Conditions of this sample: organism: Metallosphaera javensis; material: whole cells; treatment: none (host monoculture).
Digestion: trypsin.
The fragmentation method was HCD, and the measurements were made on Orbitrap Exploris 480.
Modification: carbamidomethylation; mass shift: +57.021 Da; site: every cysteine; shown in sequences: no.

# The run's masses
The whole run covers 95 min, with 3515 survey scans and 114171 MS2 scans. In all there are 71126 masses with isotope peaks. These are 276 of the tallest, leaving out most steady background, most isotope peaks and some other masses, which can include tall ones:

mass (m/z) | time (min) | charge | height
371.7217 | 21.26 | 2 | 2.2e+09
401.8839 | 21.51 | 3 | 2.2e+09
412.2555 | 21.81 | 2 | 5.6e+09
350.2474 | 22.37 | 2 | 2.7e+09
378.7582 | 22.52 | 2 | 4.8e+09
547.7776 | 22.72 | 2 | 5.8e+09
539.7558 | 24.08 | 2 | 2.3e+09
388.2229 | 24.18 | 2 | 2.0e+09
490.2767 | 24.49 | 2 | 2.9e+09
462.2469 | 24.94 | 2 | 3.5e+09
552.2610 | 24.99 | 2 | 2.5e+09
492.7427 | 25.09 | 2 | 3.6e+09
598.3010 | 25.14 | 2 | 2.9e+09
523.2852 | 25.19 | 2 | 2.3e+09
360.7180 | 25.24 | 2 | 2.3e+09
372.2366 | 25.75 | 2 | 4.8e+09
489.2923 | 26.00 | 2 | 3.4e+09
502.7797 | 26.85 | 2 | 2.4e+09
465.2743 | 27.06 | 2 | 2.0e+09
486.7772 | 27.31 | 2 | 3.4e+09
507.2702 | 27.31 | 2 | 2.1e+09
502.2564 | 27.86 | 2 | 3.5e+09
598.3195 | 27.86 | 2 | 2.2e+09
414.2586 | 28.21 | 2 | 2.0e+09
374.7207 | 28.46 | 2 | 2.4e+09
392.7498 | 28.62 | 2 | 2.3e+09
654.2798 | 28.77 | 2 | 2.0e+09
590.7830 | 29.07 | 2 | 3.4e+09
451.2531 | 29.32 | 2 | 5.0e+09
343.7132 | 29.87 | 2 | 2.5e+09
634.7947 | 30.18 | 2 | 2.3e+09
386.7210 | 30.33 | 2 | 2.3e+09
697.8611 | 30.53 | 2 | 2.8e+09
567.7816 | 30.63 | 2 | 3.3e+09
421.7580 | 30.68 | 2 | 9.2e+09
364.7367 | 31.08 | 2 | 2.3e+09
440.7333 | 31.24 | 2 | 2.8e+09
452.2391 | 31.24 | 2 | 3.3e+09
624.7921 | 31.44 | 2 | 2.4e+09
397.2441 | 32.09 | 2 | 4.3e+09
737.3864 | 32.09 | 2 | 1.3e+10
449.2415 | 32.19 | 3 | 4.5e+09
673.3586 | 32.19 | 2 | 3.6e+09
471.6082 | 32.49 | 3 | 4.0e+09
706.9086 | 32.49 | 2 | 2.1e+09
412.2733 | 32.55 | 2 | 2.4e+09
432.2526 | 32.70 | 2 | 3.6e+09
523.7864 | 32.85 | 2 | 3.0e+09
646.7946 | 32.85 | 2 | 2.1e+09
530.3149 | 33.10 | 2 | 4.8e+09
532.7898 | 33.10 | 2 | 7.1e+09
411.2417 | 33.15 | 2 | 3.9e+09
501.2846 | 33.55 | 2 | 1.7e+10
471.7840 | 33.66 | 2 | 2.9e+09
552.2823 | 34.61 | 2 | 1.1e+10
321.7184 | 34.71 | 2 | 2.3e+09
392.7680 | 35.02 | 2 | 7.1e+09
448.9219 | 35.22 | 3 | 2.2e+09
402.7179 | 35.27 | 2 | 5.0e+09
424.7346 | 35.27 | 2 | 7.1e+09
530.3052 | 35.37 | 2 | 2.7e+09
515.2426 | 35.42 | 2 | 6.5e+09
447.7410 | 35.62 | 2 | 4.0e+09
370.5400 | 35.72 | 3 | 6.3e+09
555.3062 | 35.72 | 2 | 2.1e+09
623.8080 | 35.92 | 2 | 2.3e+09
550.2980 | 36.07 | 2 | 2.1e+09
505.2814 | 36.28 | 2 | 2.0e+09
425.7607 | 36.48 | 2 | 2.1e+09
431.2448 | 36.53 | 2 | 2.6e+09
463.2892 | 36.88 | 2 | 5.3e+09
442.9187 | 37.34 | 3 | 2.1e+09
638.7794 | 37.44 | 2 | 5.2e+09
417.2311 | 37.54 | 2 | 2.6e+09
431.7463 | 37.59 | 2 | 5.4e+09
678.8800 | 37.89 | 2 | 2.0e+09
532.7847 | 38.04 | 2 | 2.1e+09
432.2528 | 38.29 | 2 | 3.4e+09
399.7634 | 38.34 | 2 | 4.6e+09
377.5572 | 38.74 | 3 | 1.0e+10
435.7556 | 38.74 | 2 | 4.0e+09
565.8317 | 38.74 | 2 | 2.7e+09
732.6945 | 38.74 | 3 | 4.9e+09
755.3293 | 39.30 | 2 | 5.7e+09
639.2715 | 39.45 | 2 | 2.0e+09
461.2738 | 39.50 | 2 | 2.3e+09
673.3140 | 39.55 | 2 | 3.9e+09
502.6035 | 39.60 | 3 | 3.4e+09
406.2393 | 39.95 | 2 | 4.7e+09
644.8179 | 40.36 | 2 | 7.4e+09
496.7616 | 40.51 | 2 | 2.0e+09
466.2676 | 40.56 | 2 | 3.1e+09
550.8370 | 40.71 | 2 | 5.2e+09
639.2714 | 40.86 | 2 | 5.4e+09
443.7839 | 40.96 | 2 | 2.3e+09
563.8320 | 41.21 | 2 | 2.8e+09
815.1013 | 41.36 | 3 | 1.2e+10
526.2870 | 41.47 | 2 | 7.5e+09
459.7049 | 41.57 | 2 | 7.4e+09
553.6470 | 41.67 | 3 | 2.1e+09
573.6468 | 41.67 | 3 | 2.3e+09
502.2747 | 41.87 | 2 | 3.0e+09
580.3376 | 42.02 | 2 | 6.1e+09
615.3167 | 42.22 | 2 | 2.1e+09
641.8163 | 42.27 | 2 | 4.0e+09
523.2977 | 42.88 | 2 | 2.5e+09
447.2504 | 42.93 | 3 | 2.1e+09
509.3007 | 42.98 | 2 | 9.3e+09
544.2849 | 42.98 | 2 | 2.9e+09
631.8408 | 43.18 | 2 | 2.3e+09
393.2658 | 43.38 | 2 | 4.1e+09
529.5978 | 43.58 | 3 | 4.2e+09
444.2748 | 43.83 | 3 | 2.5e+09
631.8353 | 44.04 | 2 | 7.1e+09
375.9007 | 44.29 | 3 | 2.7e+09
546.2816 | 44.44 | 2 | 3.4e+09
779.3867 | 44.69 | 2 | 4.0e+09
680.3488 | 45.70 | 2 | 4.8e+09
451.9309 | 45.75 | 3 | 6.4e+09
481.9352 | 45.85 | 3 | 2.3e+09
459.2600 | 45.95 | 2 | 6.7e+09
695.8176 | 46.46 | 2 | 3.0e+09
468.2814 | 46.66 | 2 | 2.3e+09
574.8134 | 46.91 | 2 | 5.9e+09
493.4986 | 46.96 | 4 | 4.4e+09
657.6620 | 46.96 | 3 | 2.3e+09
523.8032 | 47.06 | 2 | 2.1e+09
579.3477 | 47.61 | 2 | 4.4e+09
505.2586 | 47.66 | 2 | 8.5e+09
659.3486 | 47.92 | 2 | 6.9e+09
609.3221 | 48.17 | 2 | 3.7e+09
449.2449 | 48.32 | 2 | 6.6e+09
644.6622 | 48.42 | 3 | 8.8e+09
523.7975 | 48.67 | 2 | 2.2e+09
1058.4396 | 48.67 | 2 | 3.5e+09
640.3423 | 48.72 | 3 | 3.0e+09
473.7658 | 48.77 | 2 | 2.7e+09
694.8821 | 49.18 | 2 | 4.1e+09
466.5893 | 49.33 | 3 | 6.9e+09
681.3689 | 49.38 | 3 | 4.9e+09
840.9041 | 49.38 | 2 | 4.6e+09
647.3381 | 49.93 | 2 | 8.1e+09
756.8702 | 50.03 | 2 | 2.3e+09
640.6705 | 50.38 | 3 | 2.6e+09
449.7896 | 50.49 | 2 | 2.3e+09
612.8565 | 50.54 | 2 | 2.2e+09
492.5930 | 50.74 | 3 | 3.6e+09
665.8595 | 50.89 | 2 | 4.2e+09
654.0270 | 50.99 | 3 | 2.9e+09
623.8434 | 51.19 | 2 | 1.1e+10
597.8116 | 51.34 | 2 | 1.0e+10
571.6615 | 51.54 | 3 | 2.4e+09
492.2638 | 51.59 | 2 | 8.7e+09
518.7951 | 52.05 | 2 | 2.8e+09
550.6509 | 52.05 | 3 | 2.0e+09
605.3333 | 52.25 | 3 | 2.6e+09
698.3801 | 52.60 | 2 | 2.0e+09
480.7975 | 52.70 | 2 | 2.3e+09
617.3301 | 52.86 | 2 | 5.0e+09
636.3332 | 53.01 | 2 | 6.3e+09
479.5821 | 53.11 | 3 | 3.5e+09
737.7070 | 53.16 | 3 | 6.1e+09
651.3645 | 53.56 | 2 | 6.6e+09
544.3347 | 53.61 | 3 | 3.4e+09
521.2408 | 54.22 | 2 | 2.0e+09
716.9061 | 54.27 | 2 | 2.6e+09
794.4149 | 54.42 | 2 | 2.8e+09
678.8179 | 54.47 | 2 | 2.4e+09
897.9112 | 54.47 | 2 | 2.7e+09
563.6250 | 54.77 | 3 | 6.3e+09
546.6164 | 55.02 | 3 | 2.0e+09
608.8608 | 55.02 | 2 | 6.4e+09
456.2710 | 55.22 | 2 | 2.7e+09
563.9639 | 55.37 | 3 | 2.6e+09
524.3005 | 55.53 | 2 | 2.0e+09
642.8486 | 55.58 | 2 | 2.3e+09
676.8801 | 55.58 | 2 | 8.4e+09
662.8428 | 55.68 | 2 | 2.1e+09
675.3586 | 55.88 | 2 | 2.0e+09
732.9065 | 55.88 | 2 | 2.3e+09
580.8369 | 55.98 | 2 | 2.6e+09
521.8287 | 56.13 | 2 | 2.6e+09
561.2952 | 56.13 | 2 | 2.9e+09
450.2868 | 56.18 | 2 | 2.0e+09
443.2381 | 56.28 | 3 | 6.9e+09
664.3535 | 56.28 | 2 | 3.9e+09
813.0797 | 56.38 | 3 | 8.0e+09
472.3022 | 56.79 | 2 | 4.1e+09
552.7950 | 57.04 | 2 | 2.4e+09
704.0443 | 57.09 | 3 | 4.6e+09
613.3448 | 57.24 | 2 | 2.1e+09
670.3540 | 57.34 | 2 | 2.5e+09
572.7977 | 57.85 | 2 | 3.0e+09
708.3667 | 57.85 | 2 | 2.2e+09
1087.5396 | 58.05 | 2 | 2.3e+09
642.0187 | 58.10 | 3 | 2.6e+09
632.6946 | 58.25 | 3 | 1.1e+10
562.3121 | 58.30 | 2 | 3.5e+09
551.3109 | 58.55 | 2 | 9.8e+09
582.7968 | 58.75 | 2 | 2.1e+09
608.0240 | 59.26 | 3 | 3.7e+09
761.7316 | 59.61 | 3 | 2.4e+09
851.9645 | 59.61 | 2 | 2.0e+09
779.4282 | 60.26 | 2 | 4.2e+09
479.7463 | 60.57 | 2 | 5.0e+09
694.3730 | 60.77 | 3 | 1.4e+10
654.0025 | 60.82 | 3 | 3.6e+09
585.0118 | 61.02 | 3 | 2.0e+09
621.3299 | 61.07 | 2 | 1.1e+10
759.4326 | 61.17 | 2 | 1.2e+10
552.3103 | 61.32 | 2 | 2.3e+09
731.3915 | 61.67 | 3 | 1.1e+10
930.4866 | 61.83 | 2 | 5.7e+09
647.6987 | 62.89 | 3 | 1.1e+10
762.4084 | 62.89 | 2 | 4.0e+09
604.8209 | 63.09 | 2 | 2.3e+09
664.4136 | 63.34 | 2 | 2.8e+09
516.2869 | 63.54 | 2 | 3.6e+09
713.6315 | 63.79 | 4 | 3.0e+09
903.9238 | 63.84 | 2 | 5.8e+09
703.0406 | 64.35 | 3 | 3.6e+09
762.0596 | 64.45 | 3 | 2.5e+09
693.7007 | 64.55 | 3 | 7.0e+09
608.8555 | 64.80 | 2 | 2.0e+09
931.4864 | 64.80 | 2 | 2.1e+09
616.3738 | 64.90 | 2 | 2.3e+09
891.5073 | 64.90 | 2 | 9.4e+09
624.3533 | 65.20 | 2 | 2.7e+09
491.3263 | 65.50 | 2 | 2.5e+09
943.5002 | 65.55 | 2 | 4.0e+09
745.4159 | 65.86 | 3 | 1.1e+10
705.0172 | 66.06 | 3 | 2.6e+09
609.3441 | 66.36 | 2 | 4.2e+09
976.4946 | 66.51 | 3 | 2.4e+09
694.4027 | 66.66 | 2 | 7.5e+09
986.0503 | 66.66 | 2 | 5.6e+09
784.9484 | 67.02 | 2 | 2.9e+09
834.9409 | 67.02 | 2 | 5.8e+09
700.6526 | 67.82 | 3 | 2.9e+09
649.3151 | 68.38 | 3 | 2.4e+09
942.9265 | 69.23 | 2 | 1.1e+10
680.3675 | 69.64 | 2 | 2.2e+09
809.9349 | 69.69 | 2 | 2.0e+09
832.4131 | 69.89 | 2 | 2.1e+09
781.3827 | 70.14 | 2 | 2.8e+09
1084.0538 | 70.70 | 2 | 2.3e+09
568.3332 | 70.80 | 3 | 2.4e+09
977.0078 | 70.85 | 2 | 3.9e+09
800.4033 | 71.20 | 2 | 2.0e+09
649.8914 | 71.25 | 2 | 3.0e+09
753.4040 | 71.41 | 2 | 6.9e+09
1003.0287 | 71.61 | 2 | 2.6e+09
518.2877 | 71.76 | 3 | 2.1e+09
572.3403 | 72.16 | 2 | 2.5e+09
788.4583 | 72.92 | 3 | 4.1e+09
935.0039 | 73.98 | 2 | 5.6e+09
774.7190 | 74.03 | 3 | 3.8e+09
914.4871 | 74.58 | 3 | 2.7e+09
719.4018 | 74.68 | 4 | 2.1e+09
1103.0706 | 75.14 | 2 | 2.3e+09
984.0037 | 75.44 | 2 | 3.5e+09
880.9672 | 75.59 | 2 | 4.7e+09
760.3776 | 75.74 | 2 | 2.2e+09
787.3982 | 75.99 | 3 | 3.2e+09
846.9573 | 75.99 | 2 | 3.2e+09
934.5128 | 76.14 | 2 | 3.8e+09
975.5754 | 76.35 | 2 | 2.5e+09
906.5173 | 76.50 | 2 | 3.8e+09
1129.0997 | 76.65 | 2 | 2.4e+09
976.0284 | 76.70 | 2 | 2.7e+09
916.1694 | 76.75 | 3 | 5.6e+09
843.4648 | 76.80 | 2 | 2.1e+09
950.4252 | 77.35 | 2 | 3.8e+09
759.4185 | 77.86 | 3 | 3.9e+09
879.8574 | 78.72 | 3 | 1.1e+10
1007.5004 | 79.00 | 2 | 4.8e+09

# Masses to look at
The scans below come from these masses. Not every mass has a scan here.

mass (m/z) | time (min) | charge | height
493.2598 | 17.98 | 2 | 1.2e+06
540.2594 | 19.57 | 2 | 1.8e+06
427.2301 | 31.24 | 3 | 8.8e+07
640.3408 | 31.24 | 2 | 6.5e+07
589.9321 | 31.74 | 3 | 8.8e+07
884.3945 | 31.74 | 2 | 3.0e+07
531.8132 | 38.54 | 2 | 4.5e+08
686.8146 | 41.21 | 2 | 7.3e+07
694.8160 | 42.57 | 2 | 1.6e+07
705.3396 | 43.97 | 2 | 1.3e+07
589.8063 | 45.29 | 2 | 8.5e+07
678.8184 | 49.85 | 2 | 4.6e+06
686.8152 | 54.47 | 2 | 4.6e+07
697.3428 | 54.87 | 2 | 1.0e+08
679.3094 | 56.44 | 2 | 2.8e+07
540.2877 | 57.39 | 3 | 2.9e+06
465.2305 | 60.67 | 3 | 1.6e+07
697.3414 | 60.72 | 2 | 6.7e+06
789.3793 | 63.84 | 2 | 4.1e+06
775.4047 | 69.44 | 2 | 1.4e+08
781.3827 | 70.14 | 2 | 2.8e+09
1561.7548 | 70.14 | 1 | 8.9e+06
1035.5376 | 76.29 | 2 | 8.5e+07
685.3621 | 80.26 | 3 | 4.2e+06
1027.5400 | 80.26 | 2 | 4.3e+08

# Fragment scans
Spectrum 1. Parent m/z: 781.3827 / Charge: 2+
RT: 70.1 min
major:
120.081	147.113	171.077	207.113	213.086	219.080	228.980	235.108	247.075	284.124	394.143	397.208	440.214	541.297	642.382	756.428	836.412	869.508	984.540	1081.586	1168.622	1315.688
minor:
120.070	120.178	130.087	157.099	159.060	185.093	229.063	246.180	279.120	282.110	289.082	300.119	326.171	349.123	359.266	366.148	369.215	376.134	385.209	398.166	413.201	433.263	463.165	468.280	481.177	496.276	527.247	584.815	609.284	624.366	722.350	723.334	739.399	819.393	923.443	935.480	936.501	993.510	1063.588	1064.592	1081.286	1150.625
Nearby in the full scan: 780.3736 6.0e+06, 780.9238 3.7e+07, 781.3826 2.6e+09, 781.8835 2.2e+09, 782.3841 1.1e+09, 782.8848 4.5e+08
Proposed peptide: DMFSPDLNPGELVK, 99%
Fragment ions: 120.081 imm F, 130.087 y1-NH3, 147.113 y1, 157.099 SP-CO internal, 185.093 SP internal, 207.113 FS-CO internal, 213.086 PD internal, 219.080 a2, 229.063 b2-H2O, 235.108 FS internal, 246.180 y2, 247.075 b2, 282.110 SPD-H2O internal, 284.124 PGE internal, 300.119 SPD internal, 326.171 PDL internal, 359.266 y3, 366.148 a3, 376.134 b3-H2O, 394.143 b3, 397.208 PGEL internal, 398.166 NPGE internal, 413.201 SPDL internal, 440.214 PDLN internal, 463.165 b4-H2O, 481.177 b4, 496.276 PGELV internal, 541.297 y10++, 584.815 y11++, 624.366 y6-H2O, 642.382 y6, 739.399 y7-NH3, 756.428 y7, 869.508 y8, 984.540 y9, 1063.588 y10-H2O, 1081.586 y10, 1168.622 y11, 1315.688 y12

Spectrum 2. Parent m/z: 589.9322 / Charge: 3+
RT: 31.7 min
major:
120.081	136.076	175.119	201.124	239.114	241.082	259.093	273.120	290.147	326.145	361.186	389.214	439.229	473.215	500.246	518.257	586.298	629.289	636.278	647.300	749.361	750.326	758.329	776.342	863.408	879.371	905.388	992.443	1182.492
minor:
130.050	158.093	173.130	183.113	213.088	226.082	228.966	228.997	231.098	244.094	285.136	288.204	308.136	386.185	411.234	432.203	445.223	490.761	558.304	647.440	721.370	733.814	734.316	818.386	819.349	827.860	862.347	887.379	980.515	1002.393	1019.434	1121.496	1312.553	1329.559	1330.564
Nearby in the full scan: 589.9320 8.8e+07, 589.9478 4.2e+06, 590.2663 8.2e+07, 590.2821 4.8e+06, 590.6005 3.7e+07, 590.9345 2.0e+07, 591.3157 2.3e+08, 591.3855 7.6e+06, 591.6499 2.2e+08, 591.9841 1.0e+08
Proposed peptide: ISTHFYNEEEEVDR, 99%
Fragment ions: 120.081 imm F, 136.076 imm Y, 158.093 y1-NH3, 173.130 a2, 175.119 y1, 183.113 b2-H2O, 201.124 b2, 226.082 NE-H2O internal, 231.098 EE-CO internal, 239.114 TH internal, 241.082 EE-H2O internal, 244.094 NE internal, 259.093 EE internal, 273.120 y2-NH3, 285.136 HF internal, 290.147 y2, 308.136 STH-H2O internal, 326.145 STH internal, 386.185 THF internal, 389.214 y3, 411.234 a4, 432.203 b7++, 439.229 b4, 473.215 STHF internal, 500.246 y4-H2O, 518.257 y4, 558.304 a5, 586.298 b5, 629.289 y5-H2O, 647.300 y5, 721.370 a6, 733.814 y11++, 734.316 y11++ 13C, 749.361 b6, 758.329 y6-H2O, 776.342 y6, 827.860 y13++, 863.408 b7, 887.379 y7-H2O, 905.388 y7, 992.443 b8, 1002.393 y8-NH3, 1019.434 y8, 1121.496 b9, 1182.492 y9, 1329.559 y10, 1330.564 y10 13C

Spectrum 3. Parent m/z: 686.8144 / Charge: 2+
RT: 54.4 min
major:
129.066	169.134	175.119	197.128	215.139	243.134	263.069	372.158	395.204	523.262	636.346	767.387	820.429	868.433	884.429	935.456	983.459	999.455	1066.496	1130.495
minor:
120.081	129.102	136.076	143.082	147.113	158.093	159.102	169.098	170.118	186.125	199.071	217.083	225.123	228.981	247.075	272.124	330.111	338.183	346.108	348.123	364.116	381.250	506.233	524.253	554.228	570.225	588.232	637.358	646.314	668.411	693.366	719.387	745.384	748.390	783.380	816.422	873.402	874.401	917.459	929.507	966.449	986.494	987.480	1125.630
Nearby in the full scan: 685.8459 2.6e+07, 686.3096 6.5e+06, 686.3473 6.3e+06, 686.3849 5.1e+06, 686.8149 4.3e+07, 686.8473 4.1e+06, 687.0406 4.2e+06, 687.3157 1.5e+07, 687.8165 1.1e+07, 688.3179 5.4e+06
Proposed peptide: EIM[Oxidation]DTMLQGYR, 99%
Fragment ions: 136.076 imm Y, 158.093 y1-NH3, 175.119 y1, 199.071 DT-H2O internal, 215.139 a2, 217.083 DT internal, 225.123 b2-H2O, 243.134 b2, 263.069 M[Oxidation]D internal, 330.111 DTM-H2O internal, 338.183 y2, 346.108 M[Oxidation]DT-H2O internal, 348.123 DTM internal, 364.116 M[Oxidation]DT internal, 372.158 b3-H2O, 395.204 y3, 506.233 y4-NH3, 523.262 y4, 588.232 b5-H2O, 636.346 y5, 767.387 y6, 868.433 y7, 983.459 y8, 1066.496 y9-CH4SO, 1130.495 y9

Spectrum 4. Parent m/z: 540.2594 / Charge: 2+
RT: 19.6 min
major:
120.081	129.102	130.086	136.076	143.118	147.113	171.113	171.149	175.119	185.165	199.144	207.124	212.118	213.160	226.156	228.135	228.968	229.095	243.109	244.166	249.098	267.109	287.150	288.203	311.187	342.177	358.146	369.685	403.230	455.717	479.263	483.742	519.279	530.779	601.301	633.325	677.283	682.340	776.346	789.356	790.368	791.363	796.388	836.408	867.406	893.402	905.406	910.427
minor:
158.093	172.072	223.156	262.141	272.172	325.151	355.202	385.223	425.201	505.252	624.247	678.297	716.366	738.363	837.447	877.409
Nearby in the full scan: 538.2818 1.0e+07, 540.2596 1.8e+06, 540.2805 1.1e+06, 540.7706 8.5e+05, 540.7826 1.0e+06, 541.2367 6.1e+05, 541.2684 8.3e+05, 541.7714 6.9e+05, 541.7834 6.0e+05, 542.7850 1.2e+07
Proposed peptide: FREEDVER, 70%
Fragment ions: 120.081 imm F, 158.093 y1-NH3, 175.119 y1, 287.150 b2-NH3, 385.223 y3-H2O, 403.230 y3, 677.283 b5, 776.346 b6, 877.409 a7, 905.406 b7

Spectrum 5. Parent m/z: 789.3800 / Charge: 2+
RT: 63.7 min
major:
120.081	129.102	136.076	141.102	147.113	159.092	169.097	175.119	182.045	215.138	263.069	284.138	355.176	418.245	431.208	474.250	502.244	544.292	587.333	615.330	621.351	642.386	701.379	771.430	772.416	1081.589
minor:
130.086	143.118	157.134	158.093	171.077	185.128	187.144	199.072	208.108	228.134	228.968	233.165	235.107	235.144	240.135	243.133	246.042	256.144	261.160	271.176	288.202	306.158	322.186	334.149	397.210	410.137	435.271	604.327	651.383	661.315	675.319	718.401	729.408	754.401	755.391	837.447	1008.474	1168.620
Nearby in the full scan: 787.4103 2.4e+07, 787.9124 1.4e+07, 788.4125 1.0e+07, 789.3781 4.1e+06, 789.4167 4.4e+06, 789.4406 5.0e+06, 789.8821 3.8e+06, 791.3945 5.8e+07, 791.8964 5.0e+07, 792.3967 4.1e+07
Relative to scan 1, the neutral mass is about 15.99 Da heavier. Shared peaks include that scan's y1, y6, y10 and y11. Moved by the same mass: that scan's b2 to 263.069, b3 to 410.137.
Proposed peptide: DM[Oxidation]FSPDLNPGELVK, 90%
Fragment ions: 120.081 imm F, 129.102 y1-H2O, 130.086 y1-NH3, 147.113 y1, 199.072 b2-CH4SO, 263.069 b2, 410.137 b3, 642.386 y6, 1081.589 y10, 1168.620 y11

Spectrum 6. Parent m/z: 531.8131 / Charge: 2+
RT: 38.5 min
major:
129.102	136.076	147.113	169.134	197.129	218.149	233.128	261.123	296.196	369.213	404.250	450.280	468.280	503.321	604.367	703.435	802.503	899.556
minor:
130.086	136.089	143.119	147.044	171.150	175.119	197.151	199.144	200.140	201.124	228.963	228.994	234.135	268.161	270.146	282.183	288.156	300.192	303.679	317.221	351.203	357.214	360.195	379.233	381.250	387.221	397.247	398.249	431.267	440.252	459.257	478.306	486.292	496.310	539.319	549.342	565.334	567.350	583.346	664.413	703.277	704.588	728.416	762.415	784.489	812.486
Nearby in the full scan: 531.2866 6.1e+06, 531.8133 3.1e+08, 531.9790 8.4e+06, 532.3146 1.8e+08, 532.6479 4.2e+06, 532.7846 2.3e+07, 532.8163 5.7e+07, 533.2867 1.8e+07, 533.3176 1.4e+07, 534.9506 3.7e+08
Proposed peptide: YPVVTVSVAK, 99%
Fragment ions: 129.102 y1-H2O, 130.086 y1-NH3, 136.076 imm Y, 147.113 y1, 169.134 PV-CO internal, 171.150 VV-CO internal, 197.129 PV internal, 199.144 VV internal, 200.140 y2-H2O, 201.124 y2-NH3, 218.149 y2, 233.128 a2, 261.123 b2, 270.146 TVS-H2O internal, 288.156 TVS internal, 296.196 PVV internal, 300.192 y3-NH3, 317.221 y3, 357.214 VSVA internal, 360.195 b3, 387.221 y4-NH3, 397.247 PVVT internal, 404.250 y4, 431.267 a4, 450.280 y9++, 459.257 b4, 486.292 y5-NH3, 496.310 PVVTV internal, 503.321 y5, 583.346 PVVTVS internal, 604.367 y6, 703.435 y7, 784.489 y8-H2O, 802.503 y8, 899.556 y9

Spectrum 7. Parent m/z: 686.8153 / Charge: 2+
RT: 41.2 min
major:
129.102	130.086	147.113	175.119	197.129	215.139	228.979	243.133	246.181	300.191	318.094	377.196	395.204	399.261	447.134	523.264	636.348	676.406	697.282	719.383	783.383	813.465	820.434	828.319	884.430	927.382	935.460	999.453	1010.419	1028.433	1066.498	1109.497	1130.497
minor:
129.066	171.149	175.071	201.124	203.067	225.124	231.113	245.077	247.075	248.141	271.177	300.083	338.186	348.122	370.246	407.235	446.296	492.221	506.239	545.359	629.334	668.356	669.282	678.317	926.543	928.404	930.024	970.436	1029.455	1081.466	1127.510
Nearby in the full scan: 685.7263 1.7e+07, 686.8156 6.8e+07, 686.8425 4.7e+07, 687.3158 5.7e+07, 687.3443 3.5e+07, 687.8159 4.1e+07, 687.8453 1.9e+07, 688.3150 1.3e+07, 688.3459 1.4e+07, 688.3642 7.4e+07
Same precursor as scan 3, but 13 min earlier. A modification may sit on another residue here, which would move the fragments between the two sites. Shared peaks include that scan's b2, y1, y2, y3, y4, y5 and y9.
Proposed peptide: EIMDTM[Oxidation]LQGYR, 99%
Fragment ions: 175.119 y1, 215.139 a2, 225.124 b2-H2O, 243.133 b2, 338.186 y2, 348.122 MDT internal, 377.196 y3-H2O, 395.204 y3, 506.239 y4-NH3, 523.264 y4, 636.348 y5, 719.383 y6-CH4SO, 783.383 y6, 820.434 y7-CH4SO, 884.430 y7, 935.460 y8-CH4SO, 999.453 y8, 1066.498 y9-CH4SO, 1130.497 y9

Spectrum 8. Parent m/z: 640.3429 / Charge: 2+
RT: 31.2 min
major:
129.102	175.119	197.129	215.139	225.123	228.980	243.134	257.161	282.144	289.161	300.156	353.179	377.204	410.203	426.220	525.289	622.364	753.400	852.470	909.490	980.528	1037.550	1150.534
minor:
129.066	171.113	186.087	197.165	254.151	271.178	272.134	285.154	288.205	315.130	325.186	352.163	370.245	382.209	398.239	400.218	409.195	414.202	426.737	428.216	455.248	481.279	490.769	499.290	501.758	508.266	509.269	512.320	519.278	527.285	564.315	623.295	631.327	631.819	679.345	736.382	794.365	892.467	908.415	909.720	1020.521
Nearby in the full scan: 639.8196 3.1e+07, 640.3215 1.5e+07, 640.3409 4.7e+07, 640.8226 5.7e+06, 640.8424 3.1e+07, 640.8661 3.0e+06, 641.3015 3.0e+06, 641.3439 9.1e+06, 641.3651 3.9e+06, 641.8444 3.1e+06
Proposed peptide: unidentified

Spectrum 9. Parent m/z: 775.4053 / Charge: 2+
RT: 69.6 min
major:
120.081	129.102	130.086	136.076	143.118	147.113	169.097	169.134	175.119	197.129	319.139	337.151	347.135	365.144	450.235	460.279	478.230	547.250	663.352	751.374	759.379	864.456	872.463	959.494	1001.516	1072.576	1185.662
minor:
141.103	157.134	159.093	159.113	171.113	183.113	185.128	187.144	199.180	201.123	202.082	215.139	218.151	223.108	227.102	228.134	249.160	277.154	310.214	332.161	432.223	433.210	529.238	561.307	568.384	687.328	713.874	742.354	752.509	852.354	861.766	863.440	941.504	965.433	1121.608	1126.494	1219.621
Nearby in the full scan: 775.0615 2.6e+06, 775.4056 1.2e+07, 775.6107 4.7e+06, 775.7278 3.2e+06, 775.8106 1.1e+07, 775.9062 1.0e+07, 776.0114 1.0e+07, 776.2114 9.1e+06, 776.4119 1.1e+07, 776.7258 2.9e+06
Proposed peptide: GGSYIISLPSDWVR, 99%
Fragment ions: 136.076 imm Y, 159.093 imm W, 175.119 y1, 183.113 IS-H2O internal, 201.123 IS internal, 202.082 b3, 249.160 YI-CO internal, 277.154 YI internal, 337.151 a4, 347.135 b4-H2O, 365.144 b4, 450.235 a5, 478.230 b5, 742.354 y6-NH3, 759.379 y6, 872.463 y7, 959.494 y8, 1072.576 y9, 1185.662 y10

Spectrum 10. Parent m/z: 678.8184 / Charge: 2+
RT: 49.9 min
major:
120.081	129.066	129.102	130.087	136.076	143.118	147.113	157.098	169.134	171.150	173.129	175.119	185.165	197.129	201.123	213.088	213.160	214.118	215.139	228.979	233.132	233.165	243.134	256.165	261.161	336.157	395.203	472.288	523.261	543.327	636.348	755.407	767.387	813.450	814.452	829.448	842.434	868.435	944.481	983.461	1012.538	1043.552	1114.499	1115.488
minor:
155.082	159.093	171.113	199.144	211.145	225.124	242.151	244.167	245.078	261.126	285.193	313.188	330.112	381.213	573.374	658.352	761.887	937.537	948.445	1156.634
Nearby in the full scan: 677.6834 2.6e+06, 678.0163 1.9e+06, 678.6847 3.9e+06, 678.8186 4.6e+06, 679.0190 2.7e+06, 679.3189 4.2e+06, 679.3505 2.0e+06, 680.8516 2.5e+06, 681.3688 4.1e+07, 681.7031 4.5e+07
Compared with scan 3, the neutral mass is about 15.99 Da lighter. The peaks in common include scan 3's b2, y1, y3, y4, y5, y6, y7 and y8. Shifted by that mass: that scan's y9 to 1114.499.
Proposed peptide: EIMDTMLQGYR, 99%
Fragment ions: 136.076 imm Y, 175.119 y1, 215.139 a2, 225.124 b2-H2O, 243.134 b2, 395.203 y3, 523.261 y4, 636.348 y5, 767.387 y6, 868.435 y7, 983.461 y8, 1114.499 y9

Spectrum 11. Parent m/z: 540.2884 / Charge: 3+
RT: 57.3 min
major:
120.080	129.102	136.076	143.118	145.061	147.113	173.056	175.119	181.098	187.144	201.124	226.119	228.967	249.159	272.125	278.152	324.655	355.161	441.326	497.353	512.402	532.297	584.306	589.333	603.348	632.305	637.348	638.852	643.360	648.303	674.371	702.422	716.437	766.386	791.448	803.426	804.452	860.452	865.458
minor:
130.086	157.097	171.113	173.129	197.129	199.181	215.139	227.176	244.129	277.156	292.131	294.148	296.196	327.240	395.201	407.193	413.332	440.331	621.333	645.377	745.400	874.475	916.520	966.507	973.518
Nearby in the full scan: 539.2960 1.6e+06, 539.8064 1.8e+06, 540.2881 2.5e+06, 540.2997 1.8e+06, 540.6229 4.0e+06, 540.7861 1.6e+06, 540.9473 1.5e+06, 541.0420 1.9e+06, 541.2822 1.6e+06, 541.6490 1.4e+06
Proposed peptide: unidentified

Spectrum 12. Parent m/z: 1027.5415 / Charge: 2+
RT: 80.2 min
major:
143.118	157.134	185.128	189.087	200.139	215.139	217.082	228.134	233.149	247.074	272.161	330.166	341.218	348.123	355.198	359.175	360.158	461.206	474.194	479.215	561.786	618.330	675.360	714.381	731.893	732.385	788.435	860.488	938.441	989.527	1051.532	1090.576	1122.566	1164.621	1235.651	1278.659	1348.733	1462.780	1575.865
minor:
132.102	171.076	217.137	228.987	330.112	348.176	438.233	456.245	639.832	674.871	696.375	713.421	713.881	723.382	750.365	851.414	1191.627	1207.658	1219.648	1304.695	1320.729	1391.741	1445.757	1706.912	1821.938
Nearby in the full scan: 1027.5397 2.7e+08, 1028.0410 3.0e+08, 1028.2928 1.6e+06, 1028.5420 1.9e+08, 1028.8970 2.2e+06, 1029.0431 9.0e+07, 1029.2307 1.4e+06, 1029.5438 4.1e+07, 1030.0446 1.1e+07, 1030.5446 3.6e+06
Proposed peptide: ALSTTEFTK[Methyl]ELINIMDTL, 65%; ALSTTEFTKE[Methyl]LINIMDTL, 20%
Fragment ions, taking the likeliest candidate: 132.102 y1, 157.134 a2, 171.076 ST-H2O internal, 185.128 b2, 189.087 ST internal, 200.139 IN-CO internal, 215.139 y2-H2O, 217.082 DT internal, 228.134 IN internal, 233.149 y2, 247.074 MD internal, 272.161 b3, 330.112 MDT-H2O internal, 330.166 y3-H2O, 341.218 LIN internal, 348.123 MDT internal, 348.176 y3, 355.198 b4-H2O, 359.175 NIM internal, 360.158 IMD internal, 456.245 b5-H2O, 461.206 y4-H2O, 479.215 y4, 561.786 b10++, 618.330 b11++, 674.871 b12++, 723.382 b13-NH3++, 731.893 b13++, 750.365 b7, 788.435 b14++, 851.414 b8, 1122.566 b10, 1207.658 a11, 1235.651 b11, 1348.733 b12, 1445.757 b13-NH3, 1462.780 b13, 1575.865 b14, 1706.912 b15, 1821.938 b16

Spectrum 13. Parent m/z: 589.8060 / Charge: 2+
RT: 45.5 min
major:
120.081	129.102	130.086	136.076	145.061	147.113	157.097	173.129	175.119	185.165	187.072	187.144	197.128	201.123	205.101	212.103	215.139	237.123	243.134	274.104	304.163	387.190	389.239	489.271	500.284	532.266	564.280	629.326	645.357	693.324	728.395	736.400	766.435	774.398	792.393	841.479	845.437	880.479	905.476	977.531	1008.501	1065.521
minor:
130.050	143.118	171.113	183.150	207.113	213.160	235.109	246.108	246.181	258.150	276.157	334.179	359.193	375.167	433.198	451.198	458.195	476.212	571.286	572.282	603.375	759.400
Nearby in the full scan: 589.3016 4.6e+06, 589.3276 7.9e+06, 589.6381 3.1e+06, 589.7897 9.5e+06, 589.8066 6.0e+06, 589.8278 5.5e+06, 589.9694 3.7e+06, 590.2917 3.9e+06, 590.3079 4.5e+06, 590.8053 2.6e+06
Proposed peptide: LGYAELVEER, 99%
Fragment ions: 136.076 imm Y, 143.118 a2, 171.113 b2, 175.119 y1, 304.163 y2, 334.179 b3, 629.326 b6-H2O, 645.357 y5, 728.395 b7-H2O, 774.398 y6, 845.437 y7, 1008.501 y8, 1065.521 y9

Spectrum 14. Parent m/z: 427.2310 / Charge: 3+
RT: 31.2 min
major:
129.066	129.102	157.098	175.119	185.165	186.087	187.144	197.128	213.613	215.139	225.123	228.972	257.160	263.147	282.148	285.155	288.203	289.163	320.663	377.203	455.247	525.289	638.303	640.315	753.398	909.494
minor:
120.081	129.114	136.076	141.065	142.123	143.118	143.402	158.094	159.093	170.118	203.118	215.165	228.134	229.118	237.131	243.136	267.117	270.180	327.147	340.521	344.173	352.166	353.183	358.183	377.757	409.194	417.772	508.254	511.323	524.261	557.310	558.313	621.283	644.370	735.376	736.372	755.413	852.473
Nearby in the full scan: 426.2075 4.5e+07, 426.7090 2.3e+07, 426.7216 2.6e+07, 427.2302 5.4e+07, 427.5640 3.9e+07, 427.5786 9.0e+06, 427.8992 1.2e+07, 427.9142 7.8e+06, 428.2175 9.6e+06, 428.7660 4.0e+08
Proposed peptide: no confident match

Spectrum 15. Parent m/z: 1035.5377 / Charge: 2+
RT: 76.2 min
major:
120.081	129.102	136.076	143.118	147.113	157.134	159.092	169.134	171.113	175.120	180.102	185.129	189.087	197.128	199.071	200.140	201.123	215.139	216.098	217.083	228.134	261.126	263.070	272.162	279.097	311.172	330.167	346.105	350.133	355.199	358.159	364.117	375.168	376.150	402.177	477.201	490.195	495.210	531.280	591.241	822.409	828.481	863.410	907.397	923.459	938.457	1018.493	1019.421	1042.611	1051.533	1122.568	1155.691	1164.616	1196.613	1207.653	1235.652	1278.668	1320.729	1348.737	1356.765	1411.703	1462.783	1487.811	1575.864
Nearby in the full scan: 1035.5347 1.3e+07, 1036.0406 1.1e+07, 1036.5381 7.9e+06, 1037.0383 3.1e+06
Proposed peptide: ALSTTEFTK[Methyl]ELINIM[Oxidation]DTL, 30%; ALSTTEFTKE[Methyl]LINIM[Oxidation]DTL, 10%
Fragment ions, taking the likeliest candidate: 120.081 imm F, 157.134 a2, 185.129 b2, 215.139 y2-H2O, 272.162 b3, 330.167 y3-H2O, 346.105 M[Oxidation]DT-H2O internal, 355.199 b4-H2O, 364.117 M[Oxidation]DT internal, 375.168 NIM[Oxidation] internal, 477.201 y4-H2O, 490.195 NIM[Oxidation]D internal, 495.210 y4, 1122.568 b10, 1207.653 a11, 1235.652 b11, 1348.737 b12, 1462.783 b13, 1575.864 b14

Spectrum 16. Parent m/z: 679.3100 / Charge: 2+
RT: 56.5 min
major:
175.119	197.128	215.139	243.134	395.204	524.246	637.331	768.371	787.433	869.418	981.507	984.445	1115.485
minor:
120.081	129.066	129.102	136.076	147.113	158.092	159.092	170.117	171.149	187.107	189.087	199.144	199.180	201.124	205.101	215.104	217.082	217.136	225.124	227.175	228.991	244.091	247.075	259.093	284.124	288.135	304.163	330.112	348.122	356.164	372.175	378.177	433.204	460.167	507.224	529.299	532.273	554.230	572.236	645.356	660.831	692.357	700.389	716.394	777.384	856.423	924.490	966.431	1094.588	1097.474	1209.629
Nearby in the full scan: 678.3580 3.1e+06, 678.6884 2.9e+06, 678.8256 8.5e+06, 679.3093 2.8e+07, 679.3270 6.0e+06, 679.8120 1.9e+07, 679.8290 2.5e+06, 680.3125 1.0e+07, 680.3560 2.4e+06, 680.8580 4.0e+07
Compared with scan 10, this peptide measures about 0.98 Da heavier. Shared peaks include that scan's b2, y1 and y3. Shifted by that mass: that scan's y4 to 524.246, y5 to 637.331, y6 to 768.371, y7 to 869.418, y8 to 984.445.
Proposed peptide: EIMDTMLQ[Deamidated]GYR, 99%
Fragment ions: 136.076 imm Y, 158.092 y1-NH3, 175.119 y1, 189.087 DT-CO internal, 215.139 a2, 217.082 DT internal, 225.124 b2-H2O, 243.134 b2, 247.075 MD internal, 330.112 MDT-H2O internal, 348.122 MDT internal, 356.164 b3-H2O, 378.177 y3-NH3, 395.204 y3, 507.224 y4-NH3, 524.246 y4, 572.236 b5-H2O, 637.331 y5, 768.371 y6, 869.418 y7, 966.431 y8-H2O, 984.445 y8, 1097.474 y9-H2O, 1115.485 y9

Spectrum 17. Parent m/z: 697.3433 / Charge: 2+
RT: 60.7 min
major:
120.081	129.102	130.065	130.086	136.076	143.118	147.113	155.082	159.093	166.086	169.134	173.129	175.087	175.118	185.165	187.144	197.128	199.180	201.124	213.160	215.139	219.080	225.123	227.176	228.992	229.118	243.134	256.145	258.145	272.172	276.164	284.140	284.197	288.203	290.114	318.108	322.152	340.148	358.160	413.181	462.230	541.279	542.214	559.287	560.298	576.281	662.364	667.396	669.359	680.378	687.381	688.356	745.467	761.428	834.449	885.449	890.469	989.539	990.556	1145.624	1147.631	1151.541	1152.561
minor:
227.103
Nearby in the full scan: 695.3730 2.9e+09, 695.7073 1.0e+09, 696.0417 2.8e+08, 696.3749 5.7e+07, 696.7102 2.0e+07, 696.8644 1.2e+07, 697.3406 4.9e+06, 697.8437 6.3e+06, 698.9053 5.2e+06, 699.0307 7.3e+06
Proposed peptide: TGDMVEVVSGPFR, 90%
Fragment ions: 120.081 imm F, 175.118 y1, 662.364 y6, 761.428 y7, 890.469 y8, 989.539 y9

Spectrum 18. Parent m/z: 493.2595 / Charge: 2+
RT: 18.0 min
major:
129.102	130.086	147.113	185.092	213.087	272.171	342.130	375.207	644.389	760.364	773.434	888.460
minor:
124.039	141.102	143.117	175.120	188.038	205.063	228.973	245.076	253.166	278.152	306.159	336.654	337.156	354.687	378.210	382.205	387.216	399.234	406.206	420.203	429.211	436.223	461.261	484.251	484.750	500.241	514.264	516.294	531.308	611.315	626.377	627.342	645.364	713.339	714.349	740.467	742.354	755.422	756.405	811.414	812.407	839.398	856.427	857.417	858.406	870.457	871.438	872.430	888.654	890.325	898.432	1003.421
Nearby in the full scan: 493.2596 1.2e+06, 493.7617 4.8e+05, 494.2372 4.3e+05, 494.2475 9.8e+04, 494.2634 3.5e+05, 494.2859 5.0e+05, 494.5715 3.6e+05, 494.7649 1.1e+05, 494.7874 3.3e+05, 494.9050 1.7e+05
Proposed peptide: PDELRPMK, 99%
Fragment ions: 129.102 y1-H2O, 130.086 y1-NH3, 147.113 y1, 185.092 a2, 213.087 b2, 245.076 DE internal, 278.152 y2, 306.159 b5++, 342.130 b3, 354.687 b6++, 375.207 y3, 378.210 y6-H2O++, 387.216 y6++, 399.234 ELR internal, 420.203 b7++, 436.223 y7-NH3++, 484.251 precursor-H2O++, 484.750 precursor-NH3++, 514.264 DELR internal, 531.308 y4, 611.315 b5, 644.389 y5, 755.422 y6-H2O, 756.405 y6-NH3, 773.434 y6, 811.414 a7, 839.398 b7, 870.457 y7-H2O, 871.438 y7-NH3, 888.460 y7

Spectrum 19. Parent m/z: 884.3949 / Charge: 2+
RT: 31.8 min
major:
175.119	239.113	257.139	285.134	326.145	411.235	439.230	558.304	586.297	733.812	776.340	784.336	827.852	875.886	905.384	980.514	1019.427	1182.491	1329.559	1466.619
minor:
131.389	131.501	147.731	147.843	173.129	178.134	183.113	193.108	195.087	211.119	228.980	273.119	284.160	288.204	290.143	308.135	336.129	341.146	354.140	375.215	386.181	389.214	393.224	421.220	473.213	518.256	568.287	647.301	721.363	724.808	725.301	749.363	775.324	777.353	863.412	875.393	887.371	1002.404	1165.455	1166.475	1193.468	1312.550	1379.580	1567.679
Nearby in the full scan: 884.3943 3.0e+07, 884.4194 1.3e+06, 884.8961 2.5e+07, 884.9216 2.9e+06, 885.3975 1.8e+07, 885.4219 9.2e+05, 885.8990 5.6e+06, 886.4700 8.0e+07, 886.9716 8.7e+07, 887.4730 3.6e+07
The same neutral mass as scan 2, in a different charge state and at about the same time. Shared peaks include scan 2's y5, y6, y7, y8, y9, y10, y11++ and y13++.
Proposed peptide: ISTHFYNEEEEVDR, 99%
Fragment ions: 173.129 a2, 175.119 y1, 183.113 b2-H2O, 211.119 TH-CO internal, 239.113 TH internal, 257.139 HF-CO internal, 273.119 y2-NH3, 284.160 b3-H2O, 285.134 HF internal, 290.143 y2, 308.135 STH-H2O internal, 326.145 STH internal, 386.181 THF internal, 389.214 y3, 411.235 a4, 421.220 b4-H2O, 439.230 b4, 473.213 STHF internal, 518.256 y4, 558.304 a5, 568.287 b5-H2O, 586.297 b5, 647.301 y5, 721.363 a6, 724.808 y11-H2O++, 725.301 y11-NH3++, 733.812 y11++, 749.363 b6, 775.324 y12-H2O++, 776.340 y6, 784.336 y12++, 827.852 y13++, 863.412 b7, 875.393 precursor-H2O++, 875.886 precursor-NH3++, 887.371 y7-H2O, 905.384 y7, 1002.404 y8-NH3, 1019.427 y8, 1165.455 y9-NH3, 1182.491 y9, 1329.559 y10, 1379.580 b11, 1466.619 y11, 1567.679 y12

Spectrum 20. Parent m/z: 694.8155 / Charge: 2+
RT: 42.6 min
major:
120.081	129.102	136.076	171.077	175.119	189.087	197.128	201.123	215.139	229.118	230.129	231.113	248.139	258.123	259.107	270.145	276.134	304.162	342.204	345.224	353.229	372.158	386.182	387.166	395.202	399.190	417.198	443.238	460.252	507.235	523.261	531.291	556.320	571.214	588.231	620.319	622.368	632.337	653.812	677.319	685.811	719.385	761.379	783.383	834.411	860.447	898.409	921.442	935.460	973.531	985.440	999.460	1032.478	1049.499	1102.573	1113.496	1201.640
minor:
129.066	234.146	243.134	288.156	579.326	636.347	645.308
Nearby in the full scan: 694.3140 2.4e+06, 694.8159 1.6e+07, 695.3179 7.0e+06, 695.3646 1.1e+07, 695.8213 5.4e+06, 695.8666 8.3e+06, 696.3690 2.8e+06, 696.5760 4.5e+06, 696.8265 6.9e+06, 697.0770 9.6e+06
Relative to scan 7, the neutral mass is about 16.00 Da heavier. Recurring here: that scan's b2, y1, y3, y4, y5, y6 and y8.
Proposed peptide: EIM[Oxidation]DTM[Oxidation]LQGYR, 90%
Fragment ions: 136.076 imm Y, 175.119 y1, 215.139 a2, 243.134 b2, 372.158 b3-H2O, 395.202 y3, 523.261 y4, 588.231 b5-H2O, 636.347 y5, 685.811 precursor-H2O++, 719.385 y6-CH4SO, 783.383 y6, 935.460 y8-CH4SO, 999.460 y8

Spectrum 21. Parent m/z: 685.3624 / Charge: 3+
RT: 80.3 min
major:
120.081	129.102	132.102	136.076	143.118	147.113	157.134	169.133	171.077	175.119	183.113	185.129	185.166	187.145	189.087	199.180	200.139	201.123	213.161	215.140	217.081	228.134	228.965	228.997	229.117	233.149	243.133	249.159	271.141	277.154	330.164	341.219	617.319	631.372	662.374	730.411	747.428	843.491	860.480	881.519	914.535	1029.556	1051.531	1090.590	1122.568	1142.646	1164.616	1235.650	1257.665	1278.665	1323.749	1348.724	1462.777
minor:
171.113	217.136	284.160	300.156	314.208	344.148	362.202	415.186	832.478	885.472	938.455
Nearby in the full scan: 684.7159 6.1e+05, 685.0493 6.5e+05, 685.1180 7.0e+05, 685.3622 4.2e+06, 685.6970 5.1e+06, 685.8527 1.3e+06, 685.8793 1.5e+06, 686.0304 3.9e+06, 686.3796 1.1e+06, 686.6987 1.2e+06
Proposed peptide: ALSTTE[Methyl]FTKELINIMDTL, 20%; ALSTTEFTK[Methyl]ELINIMDTL, 10%
Fragment ions, taking the likeliest candidate: 120.081 imm F, 132.102 y1, 157.134 a2, 185.129 b2, 215.140 y2-H2O, 233.149 y2, 330.164 y3-H2O, 341.219 LIN internal, 617.319 b6, 1122.568 b10, 1235.650 b11, 1348.724 b12, 1462.777 b13

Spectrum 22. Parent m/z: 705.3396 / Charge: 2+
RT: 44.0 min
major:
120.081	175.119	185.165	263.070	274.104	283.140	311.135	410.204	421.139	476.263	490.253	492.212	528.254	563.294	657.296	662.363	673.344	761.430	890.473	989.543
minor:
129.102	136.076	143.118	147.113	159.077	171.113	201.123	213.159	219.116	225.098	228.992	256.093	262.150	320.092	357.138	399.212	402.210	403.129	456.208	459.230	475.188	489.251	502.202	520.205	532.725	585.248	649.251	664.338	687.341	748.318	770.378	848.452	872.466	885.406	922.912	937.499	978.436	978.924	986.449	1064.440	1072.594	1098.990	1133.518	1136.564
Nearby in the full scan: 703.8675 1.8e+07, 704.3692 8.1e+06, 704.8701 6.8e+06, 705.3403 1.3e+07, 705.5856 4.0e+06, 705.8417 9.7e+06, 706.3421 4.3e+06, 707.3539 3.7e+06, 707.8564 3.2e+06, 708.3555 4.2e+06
Compared with scan 17, this peptide measures about 15.99 Da heavier. Recurring here: scan 17's y1, y6, y7, y8 and y9.
Proposed peptide: TGDM[Oxidation]VEVVSGPFR, 99%
Fragment ions: 120.081 imm F, 159.077 b2, 175.119 y1, 256.093 b3-H2O, 263.070 DM[Oxidation] internal, 274.104 b3, 320.092 GDM[Oxidation] internal, 357.138 b4-CH4SO, 402.210 y3-NH3, 403.129 b4-H2O, 421.139 b4, 456.208 b5-CH4SO, 459.230 y4-NH3, 476.263 y4, 492.212 a5, 502.202 b5-H2O, 520.205 b5, 563.294 y5, 585.248 b6-CH4SO, 649.251 b6, 662.363 y6, 673.344 precursor-CH4SO++, 748.318 b7, 761.430 y7, 872.466 y8-H2O, 890.473 y8, 989.543 y9

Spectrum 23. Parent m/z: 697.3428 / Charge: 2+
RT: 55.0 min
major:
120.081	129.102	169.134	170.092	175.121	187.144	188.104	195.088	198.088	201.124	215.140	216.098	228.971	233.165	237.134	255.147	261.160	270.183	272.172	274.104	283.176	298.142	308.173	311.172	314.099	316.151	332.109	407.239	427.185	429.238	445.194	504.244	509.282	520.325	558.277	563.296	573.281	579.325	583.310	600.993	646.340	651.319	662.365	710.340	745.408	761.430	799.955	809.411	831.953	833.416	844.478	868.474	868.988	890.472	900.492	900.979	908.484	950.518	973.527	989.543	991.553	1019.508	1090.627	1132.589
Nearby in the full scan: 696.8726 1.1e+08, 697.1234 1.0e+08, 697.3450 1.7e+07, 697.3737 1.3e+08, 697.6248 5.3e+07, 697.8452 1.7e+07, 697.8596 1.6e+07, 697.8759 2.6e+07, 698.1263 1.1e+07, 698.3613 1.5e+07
The same precursor as scan 17, but 6 min earlier. The peaks in common include scan 17's y1, y6, y7, y8 and y9.
Proposed peptide: TGDMVEVVSGPFR, 90%
Fragment ions: 120.081 imm F, 175.121 y1, 274.104 b3, 563.296 y5, 662.365 y6, 761.430 y7, 890.472 y8, 989.543 y9
Likely interfering peptide: GGTIEDSILVHGLVLDKEVVHPGM[Oxidation]PR (4+), giving 216.098 b3, 272.172 y2, 573.281 y5, 710.340 y6, 809.411 y7, 908.484 y8

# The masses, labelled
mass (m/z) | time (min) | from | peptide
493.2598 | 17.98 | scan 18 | PDELRPMK
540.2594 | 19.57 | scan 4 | FREEDVER (uncertain)
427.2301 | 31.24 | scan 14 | unassigned
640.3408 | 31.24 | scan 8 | unassigned
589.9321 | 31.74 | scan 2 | ISTHFYNEEEEVDR
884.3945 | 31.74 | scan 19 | ISTHFYNEEEEVDR
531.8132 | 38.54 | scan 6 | YPVVTVSVAK
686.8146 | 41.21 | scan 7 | EIMDTM[Oxidation]LQGYR
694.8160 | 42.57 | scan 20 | EIM[Oxidation]DTM[Oxidation]LQGYR
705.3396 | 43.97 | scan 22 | TGDM[Oxidation]VEVVSGPFR
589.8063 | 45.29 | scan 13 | LGYAELVEER
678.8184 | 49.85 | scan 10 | EIMDTMLQGYR
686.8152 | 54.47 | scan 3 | EIM[Oxidation]DTMLQGYR
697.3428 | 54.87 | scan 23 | TGDMVEVVSGPFR
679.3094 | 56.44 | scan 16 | EIMDTMLQ[Deamidated]GYR
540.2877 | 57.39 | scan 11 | unassigned
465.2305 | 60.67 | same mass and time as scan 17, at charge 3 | TGDMVEVVSGPFR
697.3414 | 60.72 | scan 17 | TGDMVEVVSGPFR
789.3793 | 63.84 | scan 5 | DM[Oxidation]FSPDLNPGELVK
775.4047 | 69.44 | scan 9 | GGSYIISLPSDWVR
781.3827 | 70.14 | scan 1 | DMFSPDLNPGELVK
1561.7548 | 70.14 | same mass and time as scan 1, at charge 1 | DMFSPDLNPGELVK
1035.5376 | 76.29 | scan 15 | ALSTTEFTK[Methyl]ELINIM[Oxidation]DTL (only a guess)
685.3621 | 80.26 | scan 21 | ALSTTE[Methyl]FTKELINIMDTL (only a guess)
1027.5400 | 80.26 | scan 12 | ALSTTEFTK[Methyl]ELINIMDTL (site uncertain)